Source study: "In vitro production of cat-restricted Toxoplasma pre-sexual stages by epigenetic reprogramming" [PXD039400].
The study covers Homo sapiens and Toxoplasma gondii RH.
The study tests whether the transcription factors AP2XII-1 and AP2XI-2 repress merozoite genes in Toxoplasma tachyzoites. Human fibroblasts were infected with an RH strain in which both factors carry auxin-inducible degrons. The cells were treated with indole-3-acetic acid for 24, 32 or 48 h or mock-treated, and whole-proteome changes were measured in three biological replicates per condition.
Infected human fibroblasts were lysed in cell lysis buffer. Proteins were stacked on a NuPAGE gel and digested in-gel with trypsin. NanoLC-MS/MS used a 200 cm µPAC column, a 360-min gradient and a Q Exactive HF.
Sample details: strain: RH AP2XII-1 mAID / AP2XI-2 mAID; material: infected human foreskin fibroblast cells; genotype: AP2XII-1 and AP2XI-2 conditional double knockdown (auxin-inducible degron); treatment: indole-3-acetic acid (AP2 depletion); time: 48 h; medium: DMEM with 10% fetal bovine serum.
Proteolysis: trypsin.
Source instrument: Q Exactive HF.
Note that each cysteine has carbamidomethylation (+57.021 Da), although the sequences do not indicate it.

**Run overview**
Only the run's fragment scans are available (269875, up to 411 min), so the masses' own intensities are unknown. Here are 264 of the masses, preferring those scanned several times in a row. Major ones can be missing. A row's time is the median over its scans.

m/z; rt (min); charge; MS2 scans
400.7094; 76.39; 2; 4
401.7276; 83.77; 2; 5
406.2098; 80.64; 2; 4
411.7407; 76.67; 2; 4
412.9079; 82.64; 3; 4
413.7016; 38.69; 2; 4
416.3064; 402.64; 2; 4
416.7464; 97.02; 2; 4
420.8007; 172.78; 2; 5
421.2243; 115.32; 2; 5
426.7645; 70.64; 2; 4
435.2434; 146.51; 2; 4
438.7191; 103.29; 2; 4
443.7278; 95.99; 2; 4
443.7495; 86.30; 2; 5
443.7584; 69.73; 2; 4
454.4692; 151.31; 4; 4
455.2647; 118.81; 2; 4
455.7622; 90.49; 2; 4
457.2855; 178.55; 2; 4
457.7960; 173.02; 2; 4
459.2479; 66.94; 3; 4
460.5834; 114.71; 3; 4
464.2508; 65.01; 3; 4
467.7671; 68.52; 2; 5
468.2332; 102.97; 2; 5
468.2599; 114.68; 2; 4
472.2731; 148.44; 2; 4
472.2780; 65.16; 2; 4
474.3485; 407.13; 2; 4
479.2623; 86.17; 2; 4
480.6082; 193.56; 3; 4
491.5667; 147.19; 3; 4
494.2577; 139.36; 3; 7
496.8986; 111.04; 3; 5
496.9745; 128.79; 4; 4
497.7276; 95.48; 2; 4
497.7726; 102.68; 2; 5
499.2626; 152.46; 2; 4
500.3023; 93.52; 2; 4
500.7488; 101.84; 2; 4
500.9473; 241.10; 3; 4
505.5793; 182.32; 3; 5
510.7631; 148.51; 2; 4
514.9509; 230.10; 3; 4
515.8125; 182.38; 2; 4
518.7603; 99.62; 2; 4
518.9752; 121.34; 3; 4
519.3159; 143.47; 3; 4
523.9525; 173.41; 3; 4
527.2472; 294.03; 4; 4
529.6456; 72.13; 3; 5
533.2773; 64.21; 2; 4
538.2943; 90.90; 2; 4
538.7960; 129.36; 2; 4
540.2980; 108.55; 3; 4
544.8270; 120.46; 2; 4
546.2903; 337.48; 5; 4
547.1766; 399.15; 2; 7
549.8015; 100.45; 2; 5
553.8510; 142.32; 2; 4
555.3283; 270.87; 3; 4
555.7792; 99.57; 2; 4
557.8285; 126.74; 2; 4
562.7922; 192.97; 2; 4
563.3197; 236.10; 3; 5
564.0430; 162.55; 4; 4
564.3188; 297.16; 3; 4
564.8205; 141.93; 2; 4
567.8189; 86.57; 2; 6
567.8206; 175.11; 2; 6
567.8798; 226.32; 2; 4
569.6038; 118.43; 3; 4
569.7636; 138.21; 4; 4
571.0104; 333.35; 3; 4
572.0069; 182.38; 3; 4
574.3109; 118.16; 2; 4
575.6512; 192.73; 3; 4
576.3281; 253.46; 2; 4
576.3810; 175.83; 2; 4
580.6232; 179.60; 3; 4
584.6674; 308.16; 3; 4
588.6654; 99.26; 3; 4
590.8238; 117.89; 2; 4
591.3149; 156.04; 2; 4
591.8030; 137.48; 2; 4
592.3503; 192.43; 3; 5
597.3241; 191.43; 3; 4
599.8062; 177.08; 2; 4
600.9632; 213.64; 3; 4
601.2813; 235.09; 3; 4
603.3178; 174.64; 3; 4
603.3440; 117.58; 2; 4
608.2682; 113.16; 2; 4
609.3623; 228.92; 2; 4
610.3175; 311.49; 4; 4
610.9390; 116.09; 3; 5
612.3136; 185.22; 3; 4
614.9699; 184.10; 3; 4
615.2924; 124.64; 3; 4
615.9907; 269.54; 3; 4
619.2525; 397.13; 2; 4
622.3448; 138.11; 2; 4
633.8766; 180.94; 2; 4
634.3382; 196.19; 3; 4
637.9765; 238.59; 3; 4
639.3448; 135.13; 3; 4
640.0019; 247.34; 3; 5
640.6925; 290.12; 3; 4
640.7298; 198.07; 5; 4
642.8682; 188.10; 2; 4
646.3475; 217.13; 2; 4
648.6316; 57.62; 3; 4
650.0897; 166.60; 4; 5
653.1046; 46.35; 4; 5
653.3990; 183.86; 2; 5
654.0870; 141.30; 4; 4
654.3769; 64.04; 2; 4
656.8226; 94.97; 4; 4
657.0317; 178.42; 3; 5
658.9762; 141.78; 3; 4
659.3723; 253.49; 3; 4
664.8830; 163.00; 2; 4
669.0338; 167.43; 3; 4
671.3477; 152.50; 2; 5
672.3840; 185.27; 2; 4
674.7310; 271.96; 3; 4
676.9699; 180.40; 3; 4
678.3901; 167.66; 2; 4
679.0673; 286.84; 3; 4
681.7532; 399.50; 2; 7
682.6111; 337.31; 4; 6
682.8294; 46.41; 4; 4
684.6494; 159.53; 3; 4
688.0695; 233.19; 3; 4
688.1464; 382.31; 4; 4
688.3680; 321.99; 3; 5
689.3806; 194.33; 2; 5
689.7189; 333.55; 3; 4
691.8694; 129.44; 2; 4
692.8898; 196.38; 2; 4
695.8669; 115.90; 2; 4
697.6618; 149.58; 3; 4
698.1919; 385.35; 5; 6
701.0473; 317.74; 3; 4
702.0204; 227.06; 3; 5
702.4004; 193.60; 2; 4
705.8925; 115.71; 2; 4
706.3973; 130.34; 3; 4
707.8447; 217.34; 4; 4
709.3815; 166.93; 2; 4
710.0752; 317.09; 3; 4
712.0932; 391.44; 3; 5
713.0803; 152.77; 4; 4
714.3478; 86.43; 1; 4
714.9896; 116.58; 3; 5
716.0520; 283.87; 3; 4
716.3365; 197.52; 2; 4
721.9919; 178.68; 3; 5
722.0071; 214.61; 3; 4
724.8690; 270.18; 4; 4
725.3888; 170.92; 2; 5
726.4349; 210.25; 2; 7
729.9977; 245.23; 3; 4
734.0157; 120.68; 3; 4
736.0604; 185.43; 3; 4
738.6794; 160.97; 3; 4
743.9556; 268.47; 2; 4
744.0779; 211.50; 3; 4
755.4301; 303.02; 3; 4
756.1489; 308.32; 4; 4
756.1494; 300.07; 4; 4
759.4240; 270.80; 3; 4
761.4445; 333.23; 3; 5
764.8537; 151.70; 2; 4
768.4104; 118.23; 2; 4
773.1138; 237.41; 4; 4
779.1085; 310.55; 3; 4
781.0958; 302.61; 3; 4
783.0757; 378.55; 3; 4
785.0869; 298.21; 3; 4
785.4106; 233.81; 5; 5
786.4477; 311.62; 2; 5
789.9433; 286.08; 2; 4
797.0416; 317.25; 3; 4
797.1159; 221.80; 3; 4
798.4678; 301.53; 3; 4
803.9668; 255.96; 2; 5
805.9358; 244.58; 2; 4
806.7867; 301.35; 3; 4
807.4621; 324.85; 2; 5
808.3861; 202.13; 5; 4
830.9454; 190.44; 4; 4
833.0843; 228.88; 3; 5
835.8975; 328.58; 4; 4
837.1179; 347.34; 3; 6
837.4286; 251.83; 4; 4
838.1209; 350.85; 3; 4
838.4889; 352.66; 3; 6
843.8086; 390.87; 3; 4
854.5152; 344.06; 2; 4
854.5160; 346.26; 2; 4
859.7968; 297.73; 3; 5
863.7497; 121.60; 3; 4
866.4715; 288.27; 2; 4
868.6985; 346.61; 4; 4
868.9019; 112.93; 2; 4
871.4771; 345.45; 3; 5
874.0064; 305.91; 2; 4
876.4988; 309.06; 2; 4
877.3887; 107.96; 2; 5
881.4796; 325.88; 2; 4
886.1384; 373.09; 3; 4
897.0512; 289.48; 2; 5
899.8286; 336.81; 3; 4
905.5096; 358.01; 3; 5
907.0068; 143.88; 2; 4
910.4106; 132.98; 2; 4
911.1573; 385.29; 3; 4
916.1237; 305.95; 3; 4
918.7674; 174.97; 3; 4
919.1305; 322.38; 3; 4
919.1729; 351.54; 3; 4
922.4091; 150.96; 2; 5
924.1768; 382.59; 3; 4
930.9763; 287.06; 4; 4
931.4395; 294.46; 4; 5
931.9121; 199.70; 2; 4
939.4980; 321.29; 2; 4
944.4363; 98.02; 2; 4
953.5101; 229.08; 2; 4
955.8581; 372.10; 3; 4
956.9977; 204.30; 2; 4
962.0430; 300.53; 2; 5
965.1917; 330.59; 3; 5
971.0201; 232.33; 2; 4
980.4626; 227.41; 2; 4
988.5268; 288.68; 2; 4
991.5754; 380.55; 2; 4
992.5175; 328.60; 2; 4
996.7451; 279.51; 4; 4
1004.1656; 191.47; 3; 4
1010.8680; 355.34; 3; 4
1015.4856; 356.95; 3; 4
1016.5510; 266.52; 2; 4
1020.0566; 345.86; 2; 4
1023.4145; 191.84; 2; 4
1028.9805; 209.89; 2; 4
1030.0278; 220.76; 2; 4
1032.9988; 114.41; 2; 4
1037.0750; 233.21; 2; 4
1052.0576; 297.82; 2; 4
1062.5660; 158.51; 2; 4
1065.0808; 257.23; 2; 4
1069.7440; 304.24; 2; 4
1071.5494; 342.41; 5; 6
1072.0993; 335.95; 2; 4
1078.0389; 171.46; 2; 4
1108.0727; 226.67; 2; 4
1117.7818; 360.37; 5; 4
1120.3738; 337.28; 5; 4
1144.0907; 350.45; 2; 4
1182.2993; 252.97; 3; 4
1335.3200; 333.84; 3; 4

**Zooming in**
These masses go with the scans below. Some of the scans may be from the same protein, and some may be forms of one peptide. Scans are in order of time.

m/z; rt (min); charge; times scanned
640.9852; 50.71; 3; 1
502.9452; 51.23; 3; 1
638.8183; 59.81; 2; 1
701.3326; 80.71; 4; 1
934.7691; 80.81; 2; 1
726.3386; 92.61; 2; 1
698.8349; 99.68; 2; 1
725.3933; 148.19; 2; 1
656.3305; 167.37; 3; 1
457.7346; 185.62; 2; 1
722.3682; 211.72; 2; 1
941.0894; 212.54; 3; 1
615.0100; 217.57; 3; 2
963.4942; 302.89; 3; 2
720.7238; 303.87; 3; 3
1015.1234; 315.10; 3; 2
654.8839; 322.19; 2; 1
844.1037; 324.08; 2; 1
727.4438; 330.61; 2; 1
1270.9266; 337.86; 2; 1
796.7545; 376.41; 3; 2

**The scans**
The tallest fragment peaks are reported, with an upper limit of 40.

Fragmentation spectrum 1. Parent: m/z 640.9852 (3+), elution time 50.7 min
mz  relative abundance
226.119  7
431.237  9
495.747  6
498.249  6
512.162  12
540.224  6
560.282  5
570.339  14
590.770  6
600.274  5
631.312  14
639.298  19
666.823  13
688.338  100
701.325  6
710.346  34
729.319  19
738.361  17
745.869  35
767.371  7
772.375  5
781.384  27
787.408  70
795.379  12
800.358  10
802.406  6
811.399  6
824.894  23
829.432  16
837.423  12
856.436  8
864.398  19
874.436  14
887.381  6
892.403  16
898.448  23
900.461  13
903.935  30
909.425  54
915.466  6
ID: LEHCVVGNPQVGAEGAQR (99%)
Source protein: Uncharacterized protein (BN1205_061580, B9PW61, Toxoplasma gondii)
Labelled peaks: 431.237 is y4, 560.282 is y5, 631.312 is y6, 688.338 is y7, 787.408 is y8, 915.466 is y9, 540.224 is b4, 639.298 is b5, 738.361 is b6, 795.379 is b7, 909.425 is b8, 498.249 is y10-17^2+, 892.403 is b8-17, 226.119 is internal-PQ

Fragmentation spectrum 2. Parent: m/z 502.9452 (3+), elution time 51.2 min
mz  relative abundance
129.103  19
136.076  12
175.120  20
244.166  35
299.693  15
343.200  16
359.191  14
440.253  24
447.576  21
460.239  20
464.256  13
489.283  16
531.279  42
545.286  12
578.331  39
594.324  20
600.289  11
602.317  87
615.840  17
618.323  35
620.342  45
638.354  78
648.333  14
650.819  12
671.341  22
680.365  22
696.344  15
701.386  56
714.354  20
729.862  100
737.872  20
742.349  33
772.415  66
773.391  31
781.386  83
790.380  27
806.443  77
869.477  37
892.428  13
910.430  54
ID: KVDPPTPAVAASEPK (99%)
Source protein: Uncharacterized protein (BN1205_061580, B9PW61, Toxoplasma gondii)
Labelled peaks: 244.166 is y2, 460.239 is y4, 531.279 is y5, 602.317 is y6, 701.386 is y7, 869.477 is y9, 343.200 is b3, 440.253 is b4, 638.354 is b6, 806.443 is b8, 129.103 is y1-18, 620.342 is b6-18, 464.256 is internal-PPTPA

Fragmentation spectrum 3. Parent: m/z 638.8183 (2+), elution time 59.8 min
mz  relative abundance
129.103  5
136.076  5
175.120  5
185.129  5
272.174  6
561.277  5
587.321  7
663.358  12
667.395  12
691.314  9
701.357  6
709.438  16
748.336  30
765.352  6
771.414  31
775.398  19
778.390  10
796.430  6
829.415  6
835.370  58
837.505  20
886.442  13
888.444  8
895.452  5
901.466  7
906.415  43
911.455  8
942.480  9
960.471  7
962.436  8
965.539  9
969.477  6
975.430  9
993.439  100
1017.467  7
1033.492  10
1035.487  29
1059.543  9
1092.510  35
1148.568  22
ID: ALVSASGGGWSER (99%)
Source protein: Exosome complex exonuclease, putative (BN1205_024540, A0A0F7UX56, Toxoplasma gondii)
Labelled peaks: 175.120 is y1, 691.314 is y6, 748.336 is y7, 835.370 is y8, 906.415 is y9, 993.439 is y10, 1092.510 is y11, 185.129 is b2, 886.442 is b10, 975.430 is y10-18

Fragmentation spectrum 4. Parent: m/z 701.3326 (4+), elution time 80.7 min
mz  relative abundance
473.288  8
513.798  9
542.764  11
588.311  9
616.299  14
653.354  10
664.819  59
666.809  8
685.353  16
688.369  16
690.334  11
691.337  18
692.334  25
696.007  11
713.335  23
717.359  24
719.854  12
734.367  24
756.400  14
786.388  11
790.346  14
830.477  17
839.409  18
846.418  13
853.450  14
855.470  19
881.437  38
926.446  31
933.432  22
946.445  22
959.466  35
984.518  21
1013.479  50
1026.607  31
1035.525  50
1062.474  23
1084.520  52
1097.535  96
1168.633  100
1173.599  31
ID: KADSSVESEENNLAPFASGGVGTHADGR (90%)
Source protein: Exosome complex exonuclease, putative (BN1205_024540, A0A0F7UX56, Toxoplasma gondii)
Labelled peaks: 713.335 is y7, 926.446 is y10, 1013.479 is y11, 1084.520 is y12, 542.764 is y12^2+, 616.299 is y13^2+, 664.819 is y14^2+, 696.007 is y21^3+, 588.311 is b6, 717.359 is b7, 933.432 is b9, 1062.474 is b10, 691.337 is y15-18^2+

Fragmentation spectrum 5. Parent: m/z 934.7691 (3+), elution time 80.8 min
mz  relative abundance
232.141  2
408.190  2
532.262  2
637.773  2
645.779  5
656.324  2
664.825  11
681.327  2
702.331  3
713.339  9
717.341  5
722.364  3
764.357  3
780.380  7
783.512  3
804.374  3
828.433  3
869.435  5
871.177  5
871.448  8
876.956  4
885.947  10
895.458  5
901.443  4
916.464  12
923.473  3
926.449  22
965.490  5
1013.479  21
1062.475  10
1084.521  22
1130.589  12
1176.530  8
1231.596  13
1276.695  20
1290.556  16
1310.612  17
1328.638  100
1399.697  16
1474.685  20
Same neutral mass as scan 4, in a different charge state and at about the same time. The peaks in common include scan 4's b10, y7, y10, y11, y12 and y14^2+.
ID: KADSSVESEENNLAPFASGGVGTHADGR (99%)
Source protein: Exosome complex exonuclease, putative (BN1205_024540, A0A0F7UX56, Toxoplasma gondii)
Labelled peaks: 232.141 is y2, 656.324 is y6, 713.339 is y7, 869.435 is y9, 926.449 is y10, 1013.479 is y11, 1084.521 is y12, 1231.596 is y13, 1328.638 is y14, 664.825 is y14^2+, 1399.697 is y15, 717.341 is b7, 804.374 is b8, 1062.475 is b10, 1176.530 is b11, 1290.556 is b12, 645.779 is b12^2+, 702.331 is b13^2+, 1474.685 is b14, 1310.612 is y14-18

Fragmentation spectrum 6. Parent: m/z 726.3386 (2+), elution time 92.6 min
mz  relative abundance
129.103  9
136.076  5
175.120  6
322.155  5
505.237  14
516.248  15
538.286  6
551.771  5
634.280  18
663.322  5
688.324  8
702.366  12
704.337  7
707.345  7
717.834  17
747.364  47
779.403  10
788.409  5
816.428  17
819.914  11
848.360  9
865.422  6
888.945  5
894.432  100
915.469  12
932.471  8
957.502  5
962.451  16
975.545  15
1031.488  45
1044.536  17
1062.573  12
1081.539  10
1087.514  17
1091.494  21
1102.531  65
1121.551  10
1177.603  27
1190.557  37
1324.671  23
ID: WYAHFLEGGSER (99%)
Source protein: Glideosome-associated protein with multiple-membrane spans GAPM3 (BN1205_019430, B9PIA4, Toxoplasma gondii)
Labelled peaks: 175.120 is y1, 505.237 is y5, 634.280 is y6, 747.364 is y7, 894.432 is y8, 1031.488 is y9, 516.248 is y9^2+, 1102.531 is y10, 551.771 is y10^2+, 322.155 is a2, 717.834 is parent-17^2+, 136.076 is Imm-Y

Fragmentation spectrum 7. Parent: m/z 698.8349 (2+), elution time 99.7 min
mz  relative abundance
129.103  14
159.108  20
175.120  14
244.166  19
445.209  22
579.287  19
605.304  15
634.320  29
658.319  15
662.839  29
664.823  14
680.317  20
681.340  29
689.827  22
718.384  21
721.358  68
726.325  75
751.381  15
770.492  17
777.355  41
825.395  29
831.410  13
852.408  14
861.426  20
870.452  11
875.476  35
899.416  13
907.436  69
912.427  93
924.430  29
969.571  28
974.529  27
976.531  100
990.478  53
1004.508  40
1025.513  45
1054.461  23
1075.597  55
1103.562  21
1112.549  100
ID: unassigned

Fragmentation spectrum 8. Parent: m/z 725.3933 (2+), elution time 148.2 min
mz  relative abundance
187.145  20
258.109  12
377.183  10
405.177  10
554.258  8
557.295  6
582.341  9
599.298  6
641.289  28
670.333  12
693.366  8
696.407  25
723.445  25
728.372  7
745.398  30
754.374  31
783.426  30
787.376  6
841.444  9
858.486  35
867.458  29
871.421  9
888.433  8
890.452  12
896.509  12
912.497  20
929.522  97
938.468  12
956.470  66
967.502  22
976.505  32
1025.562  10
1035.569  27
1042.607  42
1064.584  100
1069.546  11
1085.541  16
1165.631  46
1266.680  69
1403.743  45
ID: VSYGFLSPPQLNK (90%)
Source protein: Ectonucleotide pyrophosphatase/phosphodiesterase family member 1 (ENPP1, P22413, Homo sapiens)
Labelled peaks: 696.407 is y6, 783.426 is y7, 896.509 is y8, 554.258 is b5, 754.374 is b7, 1025.562 is y9-18

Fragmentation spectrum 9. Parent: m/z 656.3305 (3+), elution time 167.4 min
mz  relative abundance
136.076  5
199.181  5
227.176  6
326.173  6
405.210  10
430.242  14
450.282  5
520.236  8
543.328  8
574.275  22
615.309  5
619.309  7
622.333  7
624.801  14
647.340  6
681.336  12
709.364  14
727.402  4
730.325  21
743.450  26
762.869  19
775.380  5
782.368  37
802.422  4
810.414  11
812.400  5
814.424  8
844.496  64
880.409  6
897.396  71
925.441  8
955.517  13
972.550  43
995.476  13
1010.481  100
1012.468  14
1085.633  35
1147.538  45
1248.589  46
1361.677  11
ID: ETLVYLTHLDYVDTER (99%)
Source protein: Exportin-1 (XPO1, O14980, Homo sapiens)
Labelled peaks: 405.210 is y3, 520.236 is y4, 619.309 is y5, 782.368 is y6, 897.396 is y7, 1010.481 is y8, 1147.538 is y9, 574.275 is y9^2+, 1248.589 is y10, 624.801 is y10^2+, 1361.677 is y11, 681.336 is y11^2+, 762.869 is y12^2+, 812.400 is y13^2+, 326.173 is b3-18, 136.076 is Imm-Y

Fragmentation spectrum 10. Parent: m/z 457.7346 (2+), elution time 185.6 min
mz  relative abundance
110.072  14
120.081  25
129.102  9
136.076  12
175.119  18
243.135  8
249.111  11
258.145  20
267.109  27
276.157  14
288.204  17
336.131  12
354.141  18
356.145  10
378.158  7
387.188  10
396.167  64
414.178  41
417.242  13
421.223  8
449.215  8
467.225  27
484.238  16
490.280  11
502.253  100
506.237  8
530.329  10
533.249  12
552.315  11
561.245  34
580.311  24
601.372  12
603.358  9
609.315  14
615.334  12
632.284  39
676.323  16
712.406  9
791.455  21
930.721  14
ID: no confident match

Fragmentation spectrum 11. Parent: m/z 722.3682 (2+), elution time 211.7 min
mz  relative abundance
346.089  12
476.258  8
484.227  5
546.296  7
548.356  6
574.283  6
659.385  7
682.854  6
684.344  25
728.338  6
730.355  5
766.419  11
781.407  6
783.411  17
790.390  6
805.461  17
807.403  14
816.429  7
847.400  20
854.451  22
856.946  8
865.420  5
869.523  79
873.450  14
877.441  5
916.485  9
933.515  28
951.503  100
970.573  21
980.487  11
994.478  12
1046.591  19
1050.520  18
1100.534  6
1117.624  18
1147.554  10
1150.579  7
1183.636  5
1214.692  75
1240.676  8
ID: not identified
Part of the spectrum fits: NLPFTPILASVNR (2+), giving 546.296 is y5, 659.385 is y6, 869.523 is y8, 970.573 is y9, 1214.692 is y11

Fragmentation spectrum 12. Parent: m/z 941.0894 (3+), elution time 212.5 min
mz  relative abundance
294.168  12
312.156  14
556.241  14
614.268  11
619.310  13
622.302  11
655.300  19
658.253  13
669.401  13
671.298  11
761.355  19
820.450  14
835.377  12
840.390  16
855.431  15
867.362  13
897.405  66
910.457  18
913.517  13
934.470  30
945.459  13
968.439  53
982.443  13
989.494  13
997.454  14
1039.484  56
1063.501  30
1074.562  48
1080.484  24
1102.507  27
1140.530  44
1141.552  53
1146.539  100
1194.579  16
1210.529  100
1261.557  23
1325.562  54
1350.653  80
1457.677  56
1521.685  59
ID: M[Oxidation]SPYYPAEETGASAPLTAAGSMVMGGMK (90%)
Source protein: Glideosome-associated protein with multiple-membrane spans GAPM3 (BN1205_019430, B9PIA4, Toxoplasma gondii)
Labelled peaks: 622.302 is y6, 840.390 is y8, 897.405 is y9, 968.439 is y10, 1039.484 is y11, 1140.530 is y12, 1350.653 is y14, 658.253 is b5

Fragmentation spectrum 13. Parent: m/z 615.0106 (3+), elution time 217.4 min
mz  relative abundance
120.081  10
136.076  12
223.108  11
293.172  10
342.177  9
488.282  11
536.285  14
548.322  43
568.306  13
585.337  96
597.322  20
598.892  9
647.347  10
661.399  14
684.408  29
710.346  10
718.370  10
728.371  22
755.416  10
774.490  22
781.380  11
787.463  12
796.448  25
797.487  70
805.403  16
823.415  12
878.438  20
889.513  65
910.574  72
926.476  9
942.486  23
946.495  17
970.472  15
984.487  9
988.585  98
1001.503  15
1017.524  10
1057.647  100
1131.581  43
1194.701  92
ID: YSPTTVHFLLVPEIAR (90%)
Source protein: Transmembrane protein (TGRH88_048660, A0A7J6JV76, Toxoplasma gondii)
Labelled peaks: 488.282 is y4, 585.337 is y5, 293.172 is y5^2+, 684.408 is y6, 797.487 is y7, 910.574 is y8, 1057.647 is y9, 1194.701 is y10, 568.306 is y5-17, 223.108 is a2, 536.285 is internal-PTTVH, 120.081 is Imm-F, 136.076 is Imm-Y

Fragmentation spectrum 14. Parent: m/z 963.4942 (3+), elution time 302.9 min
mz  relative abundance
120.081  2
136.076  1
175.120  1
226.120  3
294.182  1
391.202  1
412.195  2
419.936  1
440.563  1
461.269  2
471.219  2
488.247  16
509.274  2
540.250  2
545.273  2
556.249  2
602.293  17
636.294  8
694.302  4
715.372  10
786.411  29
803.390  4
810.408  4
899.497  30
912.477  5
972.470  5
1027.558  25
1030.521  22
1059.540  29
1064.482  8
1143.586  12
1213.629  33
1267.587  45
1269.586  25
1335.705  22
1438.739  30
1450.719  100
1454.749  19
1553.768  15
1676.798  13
ID: SDRIEPLTFYLDPQWQLALNPSER (99%)
Source protein: Ectonucleotide pyrophosphatase/phosphodiesterase family member 1 (ENPP1, P22413, Homo sapiens)
Labelled peaks: 175.120 is y1, 488.247 is y4, 602.293 is y5, 715.372 is y6, 786.411 is y7, 899.497 is y8, 1027.558 is y9, 1213.629 is y10, 1438.739 is y12, 1553.768 is y13, 912.477 is b8, 1059.540 is b9, 1335.705 is b11, 1450.719 is b12, 471.219 is y4-17, 1030.521 is y17-18^2+, 226.120 is internal-PQ, 412.195 is internal-PQW, 120.081 is Imm-F, 136.076 is Imm-Y

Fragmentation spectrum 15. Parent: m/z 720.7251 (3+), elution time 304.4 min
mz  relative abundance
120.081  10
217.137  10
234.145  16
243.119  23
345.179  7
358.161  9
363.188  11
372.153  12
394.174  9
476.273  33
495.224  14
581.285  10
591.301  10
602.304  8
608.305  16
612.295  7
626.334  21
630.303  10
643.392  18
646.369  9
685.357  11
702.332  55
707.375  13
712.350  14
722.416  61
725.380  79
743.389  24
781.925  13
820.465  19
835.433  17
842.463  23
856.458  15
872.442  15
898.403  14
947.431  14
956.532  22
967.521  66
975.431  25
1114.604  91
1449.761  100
ID: NQEILIPTHFFIVLTSCK (99%)
Source protein: Ectonucleotide pyrophosphatase/phosphodiesterase family member 1 (ENPP1, P22413, Homo sapiens)
Labelled peaks: 394.174 is y3, 495.224 is y4, 608.305 is y5, 707.375 is y6, 820.465 is y7, 967.521 is y8, 1114.604 is y9, 626.334 is y10^2+, 1449.761 is y12, 725.380 is y12^2+, 781.925 is y13^2+, 372.153 is b3, 345.179 is y6-18^2+, 581.285 is b5-17, 630.303 is internal-PTHFF, 743.389 is internal-PTHFFI, 120.081 is Imm-F

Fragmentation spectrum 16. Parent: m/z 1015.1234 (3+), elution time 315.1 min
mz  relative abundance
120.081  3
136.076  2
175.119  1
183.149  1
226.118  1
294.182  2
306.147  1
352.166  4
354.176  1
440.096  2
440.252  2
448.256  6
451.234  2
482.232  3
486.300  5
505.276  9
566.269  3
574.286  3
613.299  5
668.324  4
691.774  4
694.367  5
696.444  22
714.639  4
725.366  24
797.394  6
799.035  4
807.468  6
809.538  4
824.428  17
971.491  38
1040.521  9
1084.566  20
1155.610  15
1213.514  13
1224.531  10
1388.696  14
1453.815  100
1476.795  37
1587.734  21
ID: YCGSGFHGSDNVFSNMQALFVGYGPGFK (90%)
Source protein: Ectonucleotide pyrophosphatase/phosphodiesterase family member 1 (ENPP1, P22413, Homo sapiens)
Labelled peaks: 294.182 is y2, 448.256 is y4, 505.276 is y5, 725.366 is y7, 824.428 is y8, 971.491 is y9, 1084.566 is y10, 1155.610 is y11, 120.081 is Imm-F, 136.076 is Imm-Y

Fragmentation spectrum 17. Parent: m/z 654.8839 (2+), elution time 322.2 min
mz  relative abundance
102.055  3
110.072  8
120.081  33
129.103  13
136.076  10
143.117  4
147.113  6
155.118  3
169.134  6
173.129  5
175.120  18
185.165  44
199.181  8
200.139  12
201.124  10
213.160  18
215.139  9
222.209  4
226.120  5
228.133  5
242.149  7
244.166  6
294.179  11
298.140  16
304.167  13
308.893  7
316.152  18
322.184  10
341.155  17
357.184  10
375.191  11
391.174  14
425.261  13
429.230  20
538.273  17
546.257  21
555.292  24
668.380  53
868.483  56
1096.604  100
ID: LVLDSIIW[Trp->Kynurenin]AFK (90%)
Source protein: Exportin-1 (XPO1, O14980, Homo sapiens)
Labelled peaks: 147.113 is y1, 294.179 is y2, 555.292 is y4, 668.380 is y5, 868.483 is y7, 1096.604 is y9, 213.160 is b2, 129.103 is y1-18, 538.273 is y4-17, 185.165 is a2, 173.129 is internal-SI-28, 201.124 is internal-SI, 298.140 is internal-LDS-18, 304.167 is internal-IW[Trp->Kynurenin], 316.152 is internal-LDS, 120.081 is Imm-F

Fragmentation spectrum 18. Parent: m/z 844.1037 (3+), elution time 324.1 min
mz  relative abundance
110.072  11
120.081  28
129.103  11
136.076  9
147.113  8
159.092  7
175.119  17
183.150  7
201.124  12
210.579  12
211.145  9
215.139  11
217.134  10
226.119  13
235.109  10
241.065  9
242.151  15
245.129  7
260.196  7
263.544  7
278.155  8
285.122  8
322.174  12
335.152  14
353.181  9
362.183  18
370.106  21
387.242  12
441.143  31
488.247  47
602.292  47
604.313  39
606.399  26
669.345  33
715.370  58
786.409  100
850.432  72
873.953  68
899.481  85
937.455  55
Compared with scan 14, this peptide measures about 358.17 Da lighter. Shared peaks include that scan's y1, y4, y5, y6, y7 and y8.
ID: IEPLTFYLDPQWQLALNPSER (90%)
Source protein: Ectonucleotide pyrophosphatase/phosphodiesterase family member 1 (ENPP1, P22413, Homo sapiens)
Labelled peaks: 175.119 is y1, 488.247 is y4, 602.292 is y5, 715.370 is y6, 786.409 is y7, 899.481 is y8, 322.174 is b3-18, 215.139 is a2, 183.150 is internal-PL-28, 211.145 is internal-PL, 226.119 is internal-PQ, 242.151 is internal-QL, 120.081 is Imm-F, 136.076 is Imm-Y, 159.092 is Imm-W

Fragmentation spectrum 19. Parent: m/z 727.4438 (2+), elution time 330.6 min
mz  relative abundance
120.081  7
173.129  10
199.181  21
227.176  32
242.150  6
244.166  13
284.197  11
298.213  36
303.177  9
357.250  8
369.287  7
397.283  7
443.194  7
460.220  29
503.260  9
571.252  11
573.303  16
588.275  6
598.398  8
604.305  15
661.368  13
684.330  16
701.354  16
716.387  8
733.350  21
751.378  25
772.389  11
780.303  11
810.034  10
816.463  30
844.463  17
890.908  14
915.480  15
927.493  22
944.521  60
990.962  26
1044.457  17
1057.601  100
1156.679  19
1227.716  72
ID: ILAVLQW[Dioxidation]LQLPK (90%)
Source protein: Ectonucleotide pyrophosphatase/phosphodiesterase family member 1 (ENPP1, P22413, Homo sapiens)
Labelled peaks: 244.166 is y2, 357.250 is y3, 598.398 is y5, 816.463 is y6, 944.521 is y7, 1057.601 is y8, 1156.679 is y9, 1227.716 is y10, 227.176 is b2, 298.213 is b3, 397.283 is b4, 927.493 is y7-17, 199.181 is a2, 369.287 is a4, 242.150 is internal-LQ, 284.197 is internal-LAV, 460.220 is internal-LQW[Dioxidation], 573.303 is internal-LQW[Dioxidation]L, 588.275 is internal-QW[Dioxidation]LQ

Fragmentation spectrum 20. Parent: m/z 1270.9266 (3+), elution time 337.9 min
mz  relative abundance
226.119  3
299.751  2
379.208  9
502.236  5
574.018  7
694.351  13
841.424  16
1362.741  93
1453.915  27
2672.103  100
ID: SWVEEPCESINEPQCPAGFETPPTLLFSLDGFR with an M+1 precursor (55%)
Source protein: Ectonucleotide pyrophosphatase/phosphodiesterase family member 1 (ENPP1, P22413, Homo sapiens), if the peptide is right
Labelled peaks: 379.208 is y3, 694.351 is y6, 841.424 is y7, 1362.741 is y12, 226.119 is internal-PQ

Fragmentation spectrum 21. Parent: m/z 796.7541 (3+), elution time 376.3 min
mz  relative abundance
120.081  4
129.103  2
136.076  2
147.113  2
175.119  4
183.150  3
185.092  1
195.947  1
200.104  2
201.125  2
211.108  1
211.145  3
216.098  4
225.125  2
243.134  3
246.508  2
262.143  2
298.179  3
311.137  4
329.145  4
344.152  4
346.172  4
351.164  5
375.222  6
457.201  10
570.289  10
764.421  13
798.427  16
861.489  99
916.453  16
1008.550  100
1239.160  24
ID: [Acetyl]-ASQQLPSDPLSTLFPSLEFLR (90%)
Source protein: Exosome complex exonuclease, putative (BN1205_024540, A0A0F7UX56, Toxoplasma gondii)
Labelled peaks: 175.119 is y1, 764.421 is y6, 861.489 is y7, 1008.550 is y8, 329.145 is b3, 457.201 is b4, 570.289 is b5, 311.137 is b3-18, 183.150 is internal-LP-28, 185.092 is internal-PS, 201.125 is internal-LS, 211.145 is internal-LP, 216.098 is internal-SQ, 225.125 is internal-LE-18, 243.134 is internal-LE, 120.081 is Imm-F

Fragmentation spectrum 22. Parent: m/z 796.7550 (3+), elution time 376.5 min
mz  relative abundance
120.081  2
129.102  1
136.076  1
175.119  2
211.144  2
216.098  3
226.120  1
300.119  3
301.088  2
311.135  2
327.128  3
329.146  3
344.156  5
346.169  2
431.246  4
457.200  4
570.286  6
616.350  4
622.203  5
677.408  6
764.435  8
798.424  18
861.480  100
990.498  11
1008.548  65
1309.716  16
Same precursor as scan 21 and at about the same time. Recurring here: scan 21's b3, b4, b5, y1, y6, y7 and y8.
ID: [Acetyl]-ASQQLPSDPLSTLFPSLEFLR (90%)
Source protein: Exosome complex exonuclease, putative (BN1205_024540, A0A0F7UX56, Toxoplasma gondii)
Labelled peaks: 175.119 is y1, 677.408 is y5, 764.435 is y6, 861.480 is y7, 431.246 is y7^2+, 1008.548 is y8, 1309.716 is y11, 329.146 is b3, 457.200 is b4, 570.286 is b5, 311.135 is b3-18, 211.144 is internal-LP, 216.098 is internal-SQ, 300.119 is internal-PSD, 344.156 is internal-SQQ, 120.081 is Imm-F

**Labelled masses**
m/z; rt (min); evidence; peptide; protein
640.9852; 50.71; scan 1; LEHCVVGNPQVGAEGAQR; Uncharacterized protein (B9PW61)
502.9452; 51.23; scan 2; KVDPPTPAVAASEPK; Uncharacterized protein (B9PW61)
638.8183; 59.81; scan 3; ALVSASGGGWSER; Exosome complex exonuclease, putative (A0A0F7UX56)
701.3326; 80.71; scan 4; KADSSVESEENNLAPFASGGVGTHADGR; Exosome complex exonuclease, putative (A0A0F7UX56)
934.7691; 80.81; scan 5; KADSSVESEENNLAPFASGGVGTHADGR; Exosome complex exonuclease, putative (A0A0F7UX56)
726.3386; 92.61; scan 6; WYAHFLEGGSER; Glideosome-associated protein with multiple-membrane spans GAPM3 (B9PIA4)
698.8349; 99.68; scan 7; unassigned; -
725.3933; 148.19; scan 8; VSYGFLSPPQLNK; ENPP1
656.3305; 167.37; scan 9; ETLVYLTHLDYVDTER; XPO1
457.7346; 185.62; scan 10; unassigned; -
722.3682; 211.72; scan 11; unassigned; -
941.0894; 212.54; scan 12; M[Oxidation]SPYYPAEETGASAPLTAAGSMVMGGMK; Glideosome-associated protein with multiple-membrane spans GAPM3 (B9PIA4)
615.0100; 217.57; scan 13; YSPTTVHFLLVPEIAR; Transmembrane protein (A0A7J6JV76)
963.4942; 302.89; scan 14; SDRIEPLTFYLDPQWQLALNPSER; ENPP1
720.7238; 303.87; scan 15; NQEILIPTHFFIVLTSCK; ENPP1
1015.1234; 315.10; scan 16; YCGSGFHGSDNVFSNMQALFVGYGPGFK; ENPP1
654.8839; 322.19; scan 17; LVLDSIIW[Trp->Kynurenin]AFK; XPO1
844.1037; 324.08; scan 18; IEPLTFYLDPQWQLALNPSER; ENPP1
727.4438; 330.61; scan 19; ILAVLQW[Dioxidation]LQLPK; ENPP1
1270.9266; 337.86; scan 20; SWVEEPCESINEPQCPAGFETPPTLLFSLDGFR with an M+1 precursor (uncertain); ENPP1, if the peptide is right
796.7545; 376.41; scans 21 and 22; [Acetyl]-ASQQLPSDPLSTLFPSLEFLR; Exosome complex exonuclease, putative (A0A0F7UX56)

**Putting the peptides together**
- Scans 1 and 2: 2 peptides of Uncharacterized protein (BN1205_061580, B9PW61, Toxoplasma gondii). These scans cover residues 59-76 and 204-218 of its 238 residues.
- Scans 3, 4, 5, 21 and 22: 3 peptides of Exosome complex exonuclease, putative (BN1205_024540, A0A0F7UX56, Toxoplasma gondii). These scans cover residues 2-22, 59-86 and 116-128 of its 352 residues.
- Scans 6 and 12: 2 peptides of Glideosome-associated protein with multiple-membrane spans GAPM3 (BN1205_019430, B9PIA4, Toxoplasma gondii). These scans cover residues 154-165 and 276-303 of its 310 residues.
- Scans 8, 14, 15, 16, 18 and 19: 6 peptides of Ectonucleotide pyrophosphatase/phosphodiesterase family member 1 (ENPP1, P22413, Homo sapiens). These scans cover residues 350-361, 504-527, 529-556, 735-747 and 822-839 of its 925 residues. Scan 20 may belong here too.
- Scans 9 and 17: 2 peptides of Exportin-1 (XPO1, O14980, Homo sapiens). These scans cover residues 459-474 and 873-883 of its 1071 residues.